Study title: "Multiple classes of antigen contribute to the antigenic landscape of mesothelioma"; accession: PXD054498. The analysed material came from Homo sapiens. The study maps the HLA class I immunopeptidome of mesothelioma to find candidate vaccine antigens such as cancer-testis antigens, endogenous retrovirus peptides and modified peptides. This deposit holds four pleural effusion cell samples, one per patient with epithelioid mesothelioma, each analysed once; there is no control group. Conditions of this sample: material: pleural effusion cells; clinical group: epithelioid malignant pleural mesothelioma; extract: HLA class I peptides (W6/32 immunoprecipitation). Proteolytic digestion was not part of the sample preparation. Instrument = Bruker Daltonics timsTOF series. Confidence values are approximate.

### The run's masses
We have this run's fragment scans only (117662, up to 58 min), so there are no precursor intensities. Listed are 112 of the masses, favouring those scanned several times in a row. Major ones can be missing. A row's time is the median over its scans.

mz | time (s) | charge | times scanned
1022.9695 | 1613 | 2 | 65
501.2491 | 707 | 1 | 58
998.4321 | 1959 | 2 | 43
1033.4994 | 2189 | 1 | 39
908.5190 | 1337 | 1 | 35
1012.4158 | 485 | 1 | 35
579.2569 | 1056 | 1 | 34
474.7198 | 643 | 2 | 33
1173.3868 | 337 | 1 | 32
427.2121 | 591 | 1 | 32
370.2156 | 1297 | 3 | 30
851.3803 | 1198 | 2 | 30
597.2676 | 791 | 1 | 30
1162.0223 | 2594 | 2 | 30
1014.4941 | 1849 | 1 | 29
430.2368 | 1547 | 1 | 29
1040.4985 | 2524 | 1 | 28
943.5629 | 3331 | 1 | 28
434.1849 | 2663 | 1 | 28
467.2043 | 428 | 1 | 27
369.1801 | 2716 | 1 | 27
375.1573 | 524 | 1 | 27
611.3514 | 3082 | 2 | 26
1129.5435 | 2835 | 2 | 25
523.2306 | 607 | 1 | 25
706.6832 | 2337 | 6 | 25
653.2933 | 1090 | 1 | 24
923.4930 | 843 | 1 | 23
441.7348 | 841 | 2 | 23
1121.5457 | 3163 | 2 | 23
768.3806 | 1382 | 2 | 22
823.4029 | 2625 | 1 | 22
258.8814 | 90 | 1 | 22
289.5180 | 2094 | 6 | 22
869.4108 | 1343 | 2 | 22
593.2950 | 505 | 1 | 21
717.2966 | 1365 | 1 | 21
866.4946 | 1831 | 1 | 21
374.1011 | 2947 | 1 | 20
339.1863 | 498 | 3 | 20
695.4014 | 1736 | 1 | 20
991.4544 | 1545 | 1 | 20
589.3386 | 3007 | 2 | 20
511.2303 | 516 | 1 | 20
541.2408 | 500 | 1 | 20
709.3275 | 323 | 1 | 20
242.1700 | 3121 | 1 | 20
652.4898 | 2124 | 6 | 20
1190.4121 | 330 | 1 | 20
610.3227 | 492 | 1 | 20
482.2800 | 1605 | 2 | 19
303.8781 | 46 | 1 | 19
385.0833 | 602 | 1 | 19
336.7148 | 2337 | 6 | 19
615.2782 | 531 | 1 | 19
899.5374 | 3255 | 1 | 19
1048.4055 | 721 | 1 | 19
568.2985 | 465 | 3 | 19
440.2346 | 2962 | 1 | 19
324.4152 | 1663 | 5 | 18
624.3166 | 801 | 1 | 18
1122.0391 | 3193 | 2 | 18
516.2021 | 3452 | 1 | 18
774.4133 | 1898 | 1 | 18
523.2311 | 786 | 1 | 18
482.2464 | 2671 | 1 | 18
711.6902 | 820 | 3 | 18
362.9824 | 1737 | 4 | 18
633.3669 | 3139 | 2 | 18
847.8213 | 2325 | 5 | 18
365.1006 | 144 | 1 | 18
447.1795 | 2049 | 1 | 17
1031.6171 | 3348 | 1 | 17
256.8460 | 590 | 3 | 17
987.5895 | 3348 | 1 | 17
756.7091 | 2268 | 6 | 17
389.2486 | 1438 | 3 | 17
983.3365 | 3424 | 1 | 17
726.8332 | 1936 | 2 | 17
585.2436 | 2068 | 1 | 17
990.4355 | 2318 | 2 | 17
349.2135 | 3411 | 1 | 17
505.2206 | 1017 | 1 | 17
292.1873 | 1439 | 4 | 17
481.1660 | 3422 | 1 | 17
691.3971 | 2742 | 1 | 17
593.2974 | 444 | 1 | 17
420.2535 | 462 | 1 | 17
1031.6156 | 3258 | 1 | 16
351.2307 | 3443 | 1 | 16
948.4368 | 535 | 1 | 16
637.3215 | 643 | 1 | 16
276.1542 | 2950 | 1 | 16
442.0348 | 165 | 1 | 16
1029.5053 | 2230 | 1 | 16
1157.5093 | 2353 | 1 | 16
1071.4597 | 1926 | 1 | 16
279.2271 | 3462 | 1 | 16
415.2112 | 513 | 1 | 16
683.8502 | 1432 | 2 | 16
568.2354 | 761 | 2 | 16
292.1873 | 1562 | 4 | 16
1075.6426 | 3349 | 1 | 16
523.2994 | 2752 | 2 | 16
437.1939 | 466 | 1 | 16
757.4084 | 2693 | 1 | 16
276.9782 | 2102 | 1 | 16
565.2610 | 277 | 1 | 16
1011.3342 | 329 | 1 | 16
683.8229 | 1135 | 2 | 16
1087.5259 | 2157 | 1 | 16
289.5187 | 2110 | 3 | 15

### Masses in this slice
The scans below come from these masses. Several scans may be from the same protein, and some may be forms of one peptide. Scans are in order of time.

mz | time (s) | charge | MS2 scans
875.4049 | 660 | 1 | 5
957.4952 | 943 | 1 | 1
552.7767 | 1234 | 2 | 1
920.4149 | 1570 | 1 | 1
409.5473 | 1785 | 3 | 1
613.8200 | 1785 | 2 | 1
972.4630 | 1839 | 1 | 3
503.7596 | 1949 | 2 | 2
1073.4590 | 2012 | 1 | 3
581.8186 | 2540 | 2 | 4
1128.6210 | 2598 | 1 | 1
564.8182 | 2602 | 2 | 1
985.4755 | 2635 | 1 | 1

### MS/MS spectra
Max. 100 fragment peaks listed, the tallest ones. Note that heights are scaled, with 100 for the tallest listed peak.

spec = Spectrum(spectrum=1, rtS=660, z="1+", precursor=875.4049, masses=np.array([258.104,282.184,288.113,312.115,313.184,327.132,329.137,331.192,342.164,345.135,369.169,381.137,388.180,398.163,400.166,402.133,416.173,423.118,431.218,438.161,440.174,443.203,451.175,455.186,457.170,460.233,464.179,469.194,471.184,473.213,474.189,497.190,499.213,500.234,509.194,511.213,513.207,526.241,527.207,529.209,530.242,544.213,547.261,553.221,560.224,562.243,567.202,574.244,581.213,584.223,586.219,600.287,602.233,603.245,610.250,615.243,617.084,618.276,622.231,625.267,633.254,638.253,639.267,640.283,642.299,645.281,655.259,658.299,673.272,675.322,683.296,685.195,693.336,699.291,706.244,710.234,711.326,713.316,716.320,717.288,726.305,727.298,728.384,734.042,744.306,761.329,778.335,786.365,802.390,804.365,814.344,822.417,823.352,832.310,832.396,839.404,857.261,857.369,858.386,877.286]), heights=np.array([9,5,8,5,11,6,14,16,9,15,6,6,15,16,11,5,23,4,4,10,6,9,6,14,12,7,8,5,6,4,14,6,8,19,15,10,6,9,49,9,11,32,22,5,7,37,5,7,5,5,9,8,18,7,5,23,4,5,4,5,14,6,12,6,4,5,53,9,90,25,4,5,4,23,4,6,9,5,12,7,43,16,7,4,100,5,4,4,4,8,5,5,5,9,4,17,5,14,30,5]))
Match: AEGASEQAL - confident
Identified fragments:
  744.306 b8
  673.272 b7
  655.259 b7-H2O
  527.207 b6-H2O
  726.305 b8-H2O
  858.386 precursor-NH3
  675.322 y7
  416.173 b5
  547.261 y5
  331.192 y3
  727.298 b8-H2O 13C
  398.163 b5-H2O
  345.135 SEQ internal
  388.180 a5
  329.137 b4
  716.320 a8
  530.242 y5-NH3
  313.184 y3-H2O
  658.299 y7-NH3
  443.203 y4-NH3
  258.104 b3
  288.113 ASE internal
  600.287 y6-H2O
  804.365 y8
  460.233 y4
  645.281 a7
  786.365 y8-H2O

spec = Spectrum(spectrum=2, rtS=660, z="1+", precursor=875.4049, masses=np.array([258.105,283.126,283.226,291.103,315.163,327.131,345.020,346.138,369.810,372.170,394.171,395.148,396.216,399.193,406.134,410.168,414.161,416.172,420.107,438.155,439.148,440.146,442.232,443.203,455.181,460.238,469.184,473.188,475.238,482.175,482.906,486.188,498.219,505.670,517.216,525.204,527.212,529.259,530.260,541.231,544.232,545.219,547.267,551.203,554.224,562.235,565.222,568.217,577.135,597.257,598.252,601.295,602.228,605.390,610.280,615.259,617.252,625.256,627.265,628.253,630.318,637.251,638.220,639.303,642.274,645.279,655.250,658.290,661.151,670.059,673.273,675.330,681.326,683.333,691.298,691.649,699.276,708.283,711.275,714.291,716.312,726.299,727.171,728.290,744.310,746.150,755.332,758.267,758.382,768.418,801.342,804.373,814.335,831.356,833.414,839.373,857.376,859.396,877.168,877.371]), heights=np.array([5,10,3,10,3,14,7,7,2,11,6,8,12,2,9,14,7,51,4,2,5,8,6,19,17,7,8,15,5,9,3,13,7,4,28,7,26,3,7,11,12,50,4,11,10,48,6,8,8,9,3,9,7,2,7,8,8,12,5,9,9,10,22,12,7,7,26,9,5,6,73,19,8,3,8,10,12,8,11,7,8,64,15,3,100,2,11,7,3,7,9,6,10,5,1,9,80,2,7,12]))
Same precursor as scan 1 and at about the same time. The peaks in common include that scan's b3, b5, b7, b8, y4, y5, y7 and y8.
Match: AEGASEQAL - confident
Identified fragments:
  744.310 b8
  857.376 precursor-H2O
  673.273 b7
  726.299 b8-H2O
  416.172 b5
  545.219 b6
  517.216 a6
  527.212 b6-H2O
  655.250 b7-H2O
  675.330 y7
  443.203 y4-NH3
  601.295 y6-NH3
  658.290 y7-NH3
  716.312 a8
  645.279 a7
  460.238 y4
  530.260 y5-NH3
  804.373 y8
  442.232 y4-H2O
  258.105 b3
  547.267 y5
  529.259 y5-H2O

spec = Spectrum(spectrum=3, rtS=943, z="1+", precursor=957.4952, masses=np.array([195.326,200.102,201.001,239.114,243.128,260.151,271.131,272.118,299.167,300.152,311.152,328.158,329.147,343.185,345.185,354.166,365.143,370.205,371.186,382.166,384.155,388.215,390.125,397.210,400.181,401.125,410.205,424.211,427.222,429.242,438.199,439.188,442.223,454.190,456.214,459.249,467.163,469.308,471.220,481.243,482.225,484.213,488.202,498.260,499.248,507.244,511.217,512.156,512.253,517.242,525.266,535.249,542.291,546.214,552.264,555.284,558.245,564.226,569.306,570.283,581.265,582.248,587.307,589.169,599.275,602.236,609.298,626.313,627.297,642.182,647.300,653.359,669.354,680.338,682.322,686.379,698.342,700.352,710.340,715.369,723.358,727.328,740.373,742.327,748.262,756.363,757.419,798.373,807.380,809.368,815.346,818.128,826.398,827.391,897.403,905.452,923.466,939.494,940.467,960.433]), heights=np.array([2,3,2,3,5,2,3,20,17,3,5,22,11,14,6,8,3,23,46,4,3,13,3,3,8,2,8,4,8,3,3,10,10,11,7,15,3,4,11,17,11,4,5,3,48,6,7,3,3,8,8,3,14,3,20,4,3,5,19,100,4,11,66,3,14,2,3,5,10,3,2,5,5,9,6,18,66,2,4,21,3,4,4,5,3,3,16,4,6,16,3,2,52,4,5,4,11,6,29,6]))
Match: AEAVQAQQL - confident
Identified fragments:
  570.283 b6
  698.342 b7
  587.307 y5
  826.398 b8
  499.248 b5
  371.186 b4
  940.467 precursor-NH3
  370.205 y3-H2O
  328.158 QAQ internal
  552.264 b6-H2O
  272.118 b3
  686.379 y6
  299.167 AVQ internal
  481.243 b5-H2O
  757.419 y7
  809.368 b8-NH3
  459.249 y4
  542.291 a6
  388.215 y3
  482.225 b5-NH3
  442.223 y4-NH3
  680.338 b7-H2O
  427.222 VQAQ internal
  456.214 QAQQ internal
  939.494 precursor-H2O
  669.354 y6-NH3
  827.391 b8 13C
  740.373 y7-NH3
  200.102 QA internal
  300.152 EAV internal
  260.151 y2

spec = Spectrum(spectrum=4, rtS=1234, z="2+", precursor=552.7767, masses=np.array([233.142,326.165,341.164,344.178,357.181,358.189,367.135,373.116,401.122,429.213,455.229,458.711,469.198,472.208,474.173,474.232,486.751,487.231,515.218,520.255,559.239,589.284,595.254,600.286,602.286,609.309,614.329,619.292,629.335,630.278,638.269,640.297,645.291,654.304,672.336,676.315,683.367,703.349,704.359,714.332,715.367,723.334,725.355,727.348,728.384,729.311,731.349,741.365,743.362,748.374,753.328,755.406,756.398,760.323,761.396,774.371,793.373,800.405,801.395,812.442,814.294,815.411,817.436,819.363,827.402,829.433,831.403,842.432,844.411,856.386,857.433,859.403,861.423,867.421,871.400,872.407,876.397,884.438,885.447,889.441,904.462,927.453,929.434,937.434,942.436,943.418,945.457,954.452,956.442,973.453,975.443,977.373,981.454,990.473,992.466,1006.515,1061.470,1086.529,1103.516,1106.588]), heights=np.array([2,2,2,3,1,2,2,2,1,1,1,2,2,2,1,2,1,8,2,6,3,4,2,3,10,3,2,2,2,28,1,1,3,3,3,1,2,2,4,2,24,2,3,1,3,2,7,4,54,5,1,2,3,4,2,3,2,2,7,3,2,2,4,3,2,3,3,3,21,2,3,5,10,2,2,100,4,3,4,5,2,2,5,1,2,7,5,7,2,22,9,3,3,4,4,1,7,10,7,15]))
Match: AERDSALETL - confident
Identified fragments:
  872.407 b8
  743.362 b7
  630.278 b6
  715.367 a7
  973.453 b9
  844.411 a8
  602.286 a6
  487.231 b9++
  748.374 y7
  945.457 a9
  725.355 b7-H2O
  344.178 y3-H2O
  559.239 b5
  904.462 y8
  233.142 y2
  956.442 b9-NH3
  472.208 b4
  357.181 b3

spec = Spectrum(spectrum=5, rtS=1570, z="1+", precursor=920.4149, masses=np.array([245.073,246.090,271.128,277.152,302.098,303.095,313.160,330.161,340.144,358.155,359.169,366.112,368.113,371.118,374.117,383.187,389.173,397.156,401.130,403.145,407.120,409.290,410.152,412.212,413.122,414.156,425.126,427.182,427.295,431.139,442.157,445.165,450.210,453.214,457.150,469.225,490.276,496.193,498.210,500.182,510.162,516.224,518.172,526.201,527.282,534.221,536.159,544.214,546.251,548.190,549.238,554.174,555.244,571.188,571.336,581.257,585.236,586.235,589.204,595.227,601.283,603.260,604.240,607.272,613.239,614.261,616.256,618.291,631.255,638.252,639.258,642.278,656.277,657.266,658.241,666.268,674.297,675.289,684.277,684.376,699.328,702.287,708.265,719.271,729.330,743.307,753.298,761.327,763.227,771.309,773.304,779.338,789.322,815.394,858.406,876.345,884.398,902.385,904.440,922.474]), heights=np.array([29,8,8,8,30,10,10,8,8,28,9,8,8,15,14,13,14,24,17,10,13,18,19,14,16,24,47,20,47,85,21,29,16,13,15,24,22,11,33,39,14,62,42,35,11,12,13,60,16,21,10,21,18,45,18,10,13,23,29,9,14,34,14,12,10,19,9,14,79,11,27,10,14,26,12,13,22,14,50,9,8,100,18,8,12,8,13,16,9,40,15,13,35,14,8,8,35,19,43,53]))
Match: GEDELSASL - confident
Identified fragments:
  702.287 b7
  431.139 b4
  631.255 b6
  516.224 a5
  544.214 b5
  684.277 b7-H2O
  771.309 b8-H2O
  526.201 b5-H2O
  789.322 b8
  603.260 a6
  302.098 b3
  358.155 DEL internal
  490.276 y5
  674.297 a7
  902.385 precursor-H2O
  413.122 b4-H2O
  761.327 a8
  675.289 a7 13C
  374.117 EDE internal
  403.145 a4
  613.239 b6-H2O
  330.161 ELS internal
  340.144 DEL-H2O internal

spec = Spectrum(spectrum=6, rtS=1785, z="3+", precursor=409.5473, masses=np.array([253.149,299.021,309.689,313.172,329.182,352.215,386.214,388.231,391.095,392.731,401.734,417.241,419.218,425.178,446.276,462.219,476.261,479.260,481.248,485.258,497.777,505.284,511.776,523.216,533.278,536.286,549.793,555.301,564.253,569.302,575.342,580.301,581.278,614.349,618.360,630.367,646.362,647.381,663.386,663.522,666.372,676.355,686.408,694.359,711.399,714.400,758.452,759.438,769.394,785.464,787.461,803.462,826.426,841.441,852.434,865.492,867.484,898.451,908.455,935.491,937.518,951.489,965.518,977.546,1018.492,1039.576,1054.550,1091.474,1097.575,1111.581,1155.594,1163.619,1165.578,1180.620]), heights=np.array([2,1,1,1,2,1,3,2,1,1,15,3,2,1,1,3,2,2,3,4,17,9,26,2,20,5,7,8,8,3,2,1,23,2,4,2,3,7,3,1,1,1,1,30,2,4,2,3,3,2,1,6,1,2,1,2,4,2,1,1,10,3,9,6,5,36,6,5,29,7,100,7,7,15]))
Match: ATRGFIRYGW - confident
Identified fragments:
  1155.594 y9
  694.359 y5
  511.776 b9++
  581.278 y4
  533.278 b5
  401.734 b7++
  937.518 a8
  505.284 a5
  965.518 b8
  564.253 y4-NH3
  1054.550 y8
  618.360 a6
  569.302 y9-H2O++
  646.362 b6
  386.214 b4
  898.451 y7
  425.178 y3
  392.731 b7-H2O++

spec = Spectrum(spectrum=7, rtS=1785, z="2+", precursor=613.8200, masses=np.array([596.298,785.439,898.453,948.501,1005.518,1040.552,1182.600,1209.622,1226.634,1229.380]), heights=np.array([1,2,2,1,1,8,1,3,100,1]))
Match: ATRGFIRYGW - tentative
Identified fragments:
  1226.634 precursor
  898.453 y7
  785.439 b7-NH3
  1005.518 b9-NH3
  948.501 b8-NH3

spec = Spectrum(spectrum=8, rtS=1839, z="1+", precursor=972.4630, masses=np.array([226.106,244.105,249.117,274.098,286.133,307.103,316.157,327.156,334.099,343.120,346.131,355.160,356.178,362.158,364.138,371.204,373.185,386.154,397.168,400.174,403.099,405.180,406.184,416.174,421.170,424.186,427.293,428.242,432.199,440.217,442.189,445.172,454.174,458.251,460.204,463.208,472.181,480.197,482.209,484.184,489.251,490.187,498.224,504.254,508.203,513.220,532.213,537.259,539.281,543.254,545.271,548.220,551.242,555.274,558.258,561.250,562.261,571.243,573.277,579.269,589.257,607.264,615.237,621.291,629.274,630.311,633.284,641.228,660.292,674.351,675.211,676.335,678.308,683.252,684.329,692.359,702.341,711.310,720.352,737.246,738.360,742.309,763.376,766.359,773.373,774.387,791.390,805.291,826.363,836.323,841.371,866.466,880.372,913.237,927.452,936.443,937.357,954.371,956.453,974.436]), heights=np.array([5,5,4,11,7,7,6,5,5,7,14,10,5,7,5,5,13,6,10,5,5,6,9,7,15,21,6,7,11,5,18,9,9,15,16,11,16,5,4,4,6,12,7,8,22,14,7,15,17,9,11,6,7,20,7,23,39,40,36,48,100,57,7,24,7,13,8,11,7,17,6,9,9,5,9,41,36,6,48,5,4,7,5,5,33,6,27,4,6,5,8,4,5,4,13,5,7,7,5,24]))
Match: FSEGSVIAY - confident
Identified fragments:
  589.257 b6-H2O
  607.264 b6
  720.352 b7
  579.269 a6
  692.359 a7
  702.341 b7-H2O
  773.373 b8-H2O
  791.390 b8
  508.203 b5
  421.170 b4
  490.187 b5-H2O
  274.098 SEG internal
  774.387 b8-H2O 13C
  738.360 y7

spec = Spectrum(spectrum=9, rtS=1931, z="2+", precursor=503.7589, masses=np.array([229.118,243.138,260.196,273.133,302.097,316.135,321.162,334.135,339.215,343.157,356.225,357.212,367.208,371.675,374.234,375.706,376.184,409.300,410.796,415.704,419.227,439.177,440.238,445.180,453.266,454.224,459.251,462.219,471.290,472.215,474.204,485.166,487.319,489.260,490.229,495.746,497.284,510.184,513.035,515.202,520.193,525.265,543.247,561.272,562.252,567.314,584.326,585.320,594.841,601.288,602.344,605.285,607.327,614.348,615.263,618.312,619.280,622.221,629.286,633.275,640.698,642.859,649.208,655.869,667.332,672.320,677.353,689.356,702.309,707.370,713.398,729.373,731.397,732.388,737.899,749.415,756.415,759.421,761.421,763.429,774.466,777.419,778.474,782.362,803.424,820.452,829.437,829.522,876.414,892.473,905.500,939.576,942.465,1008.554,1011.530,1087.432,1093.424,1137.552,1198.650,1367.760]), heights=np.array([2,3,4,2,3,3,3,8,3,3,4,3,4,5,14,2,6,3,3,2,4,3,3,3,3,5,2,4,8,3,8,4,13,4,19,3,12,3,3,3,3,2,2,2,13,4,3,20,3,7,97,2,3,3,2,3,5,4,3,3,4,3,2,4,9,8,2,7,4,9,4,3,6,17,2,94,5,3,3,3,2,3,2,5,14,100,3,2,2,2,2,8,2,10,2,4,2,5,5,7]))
Match: GEAFDINKL - confident
Identified fragments:
  820.452 y7
  602.344 y5
  749.415 y6
  585.320 y5-NH3
  490.229 FDIN internal
  732.388 y6-NH3
  803.424 y7-NH3
  374.234 y3
  487.319 y4
  334.135 AFD internal
  376.184 FDI internal
  731.397 y6-H2O
  356.225 y3-H2O
  260.196 y2
  584.326 y5-H2O
  243.138 NK internal
  343.157 DIN internal
  520.193 b5
  633.275 b6
  357.212 y3-NH3
  605.285 a6
  615.263 b6-H2O
  229.118 DI internal

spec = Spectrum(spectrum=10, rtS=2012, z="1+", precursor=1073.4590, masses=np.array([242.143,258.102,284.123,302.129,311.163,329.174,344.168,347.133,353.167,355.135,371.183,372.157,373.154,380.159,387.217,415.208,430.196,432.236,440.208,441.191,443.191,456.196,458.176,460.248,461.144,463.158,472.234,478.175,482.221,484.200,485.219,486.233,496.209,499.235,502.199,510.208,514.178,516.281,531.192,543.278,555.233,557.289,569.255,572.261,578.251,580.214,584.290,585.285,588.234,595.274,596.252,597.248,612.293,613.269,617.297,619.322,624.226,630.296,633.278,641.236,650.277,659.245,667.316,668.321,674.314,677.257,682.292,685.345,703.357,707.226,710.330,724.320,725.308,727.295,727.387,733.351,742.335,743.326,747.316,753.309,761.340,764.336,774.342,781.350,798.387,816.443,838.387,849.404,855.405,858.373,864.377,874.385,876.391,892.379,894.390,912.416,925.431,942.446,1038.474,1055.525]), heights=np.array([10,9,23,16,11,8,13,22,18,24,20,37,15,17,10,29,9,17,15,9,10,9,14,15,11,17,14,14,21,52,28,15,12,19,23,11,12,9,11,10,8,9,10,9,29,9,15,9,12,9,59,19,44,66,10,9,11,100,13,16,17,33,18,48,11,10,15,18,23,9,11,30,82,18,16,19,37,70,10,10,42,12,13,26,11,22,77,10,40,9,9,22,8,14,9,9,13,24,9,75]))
Match: ATELQSMMY - confident
Identified fragments:
  630.296 b6
  743.326 b7-H2O
  613.269 b6-NH3
  612.293 b6-H2O
  761.340 b7
  659.245 y5
  415.208 b4
  874.385 b8-H2O
  347.133 QSM internal
  733.351 a7
  641.236 y5-H2O
  302.129 b3
  478.175 QSMM internal
  892.379 b8
  472.234 TELQ internal
  531.192 y4
  311.163 LQS-H2O internal
  543.278 b5
  387.217 a4
  864.377 a8
  329.174 LQS internal
Probable second peptide in the scan: QEIQDQLSL/1 at m/z 1073.54, with b2 258.102, b3 371.183, y6 703.357, b6 742.335, y7 816.443, b7 855.405, b8 942.446

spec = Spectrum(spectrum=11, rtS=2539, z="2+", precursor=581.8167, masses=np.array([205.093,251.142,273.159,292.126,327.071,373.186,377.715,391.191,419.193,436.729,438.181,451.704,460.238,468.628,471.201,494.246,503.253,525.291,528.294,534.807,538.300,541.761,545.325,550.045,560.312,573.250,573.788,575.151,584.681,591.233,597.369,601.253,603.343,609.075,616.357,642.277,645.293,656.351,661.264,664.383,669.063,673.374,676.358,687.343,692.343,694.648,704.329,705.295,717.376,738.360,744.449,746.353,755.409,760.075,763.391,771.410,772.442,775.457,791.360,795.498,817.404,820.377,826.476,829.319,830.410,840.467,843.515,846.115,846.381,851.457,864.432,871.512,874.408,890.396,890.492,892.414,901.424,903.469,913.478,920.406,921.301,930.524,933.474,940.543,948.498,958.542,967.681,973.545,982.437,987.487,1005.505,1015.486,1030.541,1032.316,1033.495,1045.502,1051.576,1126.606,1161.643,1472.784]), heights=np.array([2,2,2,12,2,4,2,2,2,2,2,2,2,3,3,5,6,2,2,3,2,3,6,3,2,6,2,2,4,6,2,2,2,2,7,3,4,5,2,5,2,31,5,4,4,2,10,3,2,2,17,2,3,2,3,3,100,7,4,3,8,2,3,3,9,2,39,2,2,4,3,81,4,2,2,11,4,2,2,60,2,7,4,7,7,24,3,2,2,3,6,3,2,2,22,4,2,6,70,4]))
Match: RIFQAGVVSW - confident
Identified fragments:
  772.442 b7
  871.512 b8
  843.515 a8
  673.374 b6
  958.542 b9
  744.449 a7
  292.126 y2
  940.543 b9-H2O
  616.357 b5
  545.325 b4
  656.351 b6-NH3
  373.186 y3-H2O
  755.409 b7-NH3
  391.191 y3
  528.294 b4-NH3
  377.715 b7-H2O++
  205.093 y1

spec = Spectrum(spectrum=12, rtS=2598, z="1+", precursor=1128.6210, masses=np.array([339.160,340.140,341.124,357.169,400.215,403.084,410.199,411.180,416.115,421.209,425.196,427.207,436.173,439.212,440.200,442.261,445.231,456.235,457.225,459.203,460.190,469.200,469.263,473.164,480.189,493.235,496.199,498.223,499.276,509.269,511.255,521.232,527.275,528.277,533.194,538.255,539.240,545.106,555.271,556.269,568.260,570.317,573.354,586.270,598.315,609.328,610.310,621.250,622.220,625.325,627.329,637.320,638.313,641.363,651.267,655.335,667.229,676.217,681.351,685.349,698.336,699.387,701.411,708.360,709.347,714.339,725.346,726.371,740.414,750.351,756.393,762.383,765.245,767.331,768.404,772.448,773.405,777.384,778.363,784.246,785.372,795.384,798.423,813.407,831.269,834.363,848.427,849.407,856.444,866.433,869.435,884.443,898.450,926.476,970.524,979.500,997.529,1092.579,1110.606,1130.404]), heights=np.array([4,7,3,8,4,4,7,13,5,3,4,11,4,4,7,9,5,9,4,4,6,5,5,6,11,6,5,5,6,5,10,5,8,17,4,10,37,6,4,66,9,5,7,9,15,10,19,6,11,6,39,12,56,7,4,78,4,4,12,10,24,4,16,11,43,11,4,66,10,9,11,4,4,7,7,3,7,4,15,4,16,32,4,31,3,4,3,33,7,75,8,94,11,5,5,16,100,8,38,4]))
Match: QEVAQVASAIL - confident
Identified fragments:
  997.529 b10
  884.443 b9
  655.335 b6
  866.433 b9-H2O
  726.371 b7
  556.269 b5
  638.313 b6-NH3
  709.347 b7-NH3
  1110.606 precursor-H2O
  539.240 b5-NH3
  795.384 b8-H2O
  813.407 b8
  528.277 a5
  701.411 y7
  979.500 b10-H2O
  637.320 b6-H2O
  708.360 b7-H2O
  538.255 b5-H2O
  357.169 b3
  573.354 y6
  856.444 a9
  772.448 y8

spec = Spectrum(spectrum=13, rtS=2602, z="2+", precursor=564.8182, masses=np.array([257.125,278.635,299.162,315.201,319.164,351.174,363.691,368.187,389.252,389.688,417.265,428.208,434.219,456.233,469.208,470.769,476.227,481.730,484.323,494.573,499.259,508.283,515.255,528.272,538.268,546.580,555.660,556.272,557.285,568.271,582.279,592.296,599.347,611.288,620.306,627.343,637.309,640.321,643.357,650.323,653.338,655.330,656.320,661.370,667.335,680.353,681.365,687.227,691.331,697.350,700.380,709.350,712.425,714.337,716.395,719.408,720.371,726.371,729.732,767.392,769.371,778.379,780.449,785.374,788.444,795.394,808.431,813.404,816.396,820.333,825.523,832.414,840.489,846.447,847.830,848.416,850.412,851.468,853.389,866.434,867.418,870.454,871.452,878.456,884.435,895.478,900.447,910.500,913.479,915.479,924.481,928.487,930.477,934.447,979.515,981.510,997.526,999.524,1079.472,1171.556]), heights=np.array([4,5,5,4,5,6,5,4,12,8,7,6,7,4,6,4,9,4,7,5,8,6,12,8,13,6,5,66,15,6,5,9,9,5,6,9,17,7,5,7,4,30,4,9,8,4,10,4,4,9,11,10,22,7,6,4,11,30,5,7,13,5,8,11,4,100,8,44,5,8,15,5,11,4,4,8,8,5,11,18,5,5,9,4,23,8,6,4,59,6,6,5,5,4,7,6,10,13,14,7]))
The same neutral mass as scan 12, in a different charge state and at about the same time. Recurring here: scan 12's b5, b6, b7, b8, b9 and b10.
Match: QEVAQVASAIL - confident
Identified fragments:
  795.394 b8-H2O
  556.272 b5
  813.404 b8
  726.371 b7
  655.330 b6
  884.435 b9
  866.434 b9-H2O
  637.309 b6-H2O
  557.285 b5 13C
  538.268 b5-H2O
  997.526 b10
  709.350 b7-NH3
  627.343 a6
  528.272 a5
  979.515 b10-H2O
  428.208 b4
  867.418 b9-NH3
Probable second peptide in the scan: KAFKWFSTL/2 at m/z 564.31, with b5 661.370, b6 808.431, b7 895.478, y7 928.487, y8 999.524

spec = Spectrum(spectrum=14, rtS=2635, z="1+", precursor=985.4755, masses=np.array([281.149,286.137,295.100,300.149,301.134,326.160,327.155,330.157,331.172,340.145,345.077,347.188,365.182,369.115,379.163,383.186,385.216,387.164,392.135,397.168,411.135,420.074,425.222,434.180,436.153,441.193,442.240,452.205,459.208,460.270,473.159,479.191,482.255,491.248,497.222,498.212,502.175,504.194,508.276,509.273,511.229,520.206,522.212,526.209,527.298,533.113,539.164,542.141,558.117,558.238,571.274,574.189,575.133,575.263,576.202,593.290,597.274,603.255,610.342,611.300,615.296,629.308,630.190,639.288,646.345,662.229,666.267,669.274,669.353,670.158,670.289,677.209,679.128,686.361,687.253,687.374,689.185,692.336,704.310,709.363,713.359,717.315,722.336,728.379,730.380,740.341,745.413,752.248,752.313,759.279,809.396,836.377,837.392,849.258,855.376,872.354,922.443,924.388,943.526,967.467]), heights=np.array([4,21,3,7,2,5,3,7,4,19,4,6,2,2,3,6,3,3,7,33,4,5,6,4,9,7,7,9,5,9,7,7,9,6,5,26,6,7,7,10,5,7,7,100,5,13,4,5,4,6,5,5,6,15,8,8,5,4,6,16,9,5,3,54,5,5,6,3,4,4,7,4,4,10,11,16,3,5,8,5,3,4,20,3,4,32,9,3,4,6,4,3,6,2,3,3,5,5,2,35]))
Match: (pyro)-QEVGEITNL - confident
Identified fragments:
  526.209 b5
  639.288 b6
  967.467 precursor-H2O
  397.168 b4
  740.341 b7
  498.212 a5
  286.137 EVG internal
  722.336 b7-H2O
  340.145 b3
  611.300 a6
  460.270 y4
  745.413 y7
  300.149 GEI internal
  347.188 y3
  646.345 y6
  629.308 y6-NH3
  379.163 b4-H2O
  728.379 y7-NH3
  836.377 b8-H2O

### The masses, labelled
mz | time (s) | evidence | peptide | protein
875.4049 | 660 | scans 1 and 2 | AEGASEQAL | LAMB3
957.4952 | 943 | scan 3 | AEAVQAQQL | LAMB3
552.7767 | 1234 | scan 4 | AERDSALETL | NUMA1
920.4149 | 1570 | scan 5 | GEDELSASL | GEMIN5
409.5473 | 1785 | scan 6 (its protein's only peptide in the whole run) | ATRGFIRYGW | TIMMDC1 (rests on one peptide)
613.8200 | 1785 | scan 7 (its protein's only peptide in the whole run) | ATRGFIRYGW (uncertain) | TIMMDC1, if the peptide is right (rests on one peptide)
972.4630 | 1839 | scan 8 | FSEGSVIAY | ST14
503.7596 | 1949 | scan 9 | GEAFDINKL | GEMIN5
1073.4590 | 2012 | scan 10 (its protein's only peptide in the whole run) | ATELQSMMY | SUPT3H (rests on one peptide)
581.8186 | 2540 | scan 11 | RIFQAGVVSW | ST14
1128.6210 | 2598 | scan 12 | QEVAQVASAIL | LAMB3
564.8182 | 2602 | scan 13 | QEVAQVASAIL | LAMB3
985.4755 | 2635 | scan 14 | (pyro)-QEVGEITNL | LAMB3

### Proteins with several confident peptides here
- Scans 1, 2, 3, 12, 13 and 14: 4 peptides of Laminin subunit beta-3 (LAMB3, Q13751). These scans cover residues 209-217, 646-656 and 1055-1072 of its 1172 residues.
- Scans 5 and 9: 2 peptides of Gem-associated protein 5 (GEMIN5, Q8TEQ6). These scans cover residues 517-525 and 1079-1087 of its 1508 residues.
- Scans 8 and 11: 2 peptides of Suppressor of tumorigenicity 14 protein (ST14, Q9Y5Y6). These scans cover residues 146-154 and 817-826 of its 855 residues.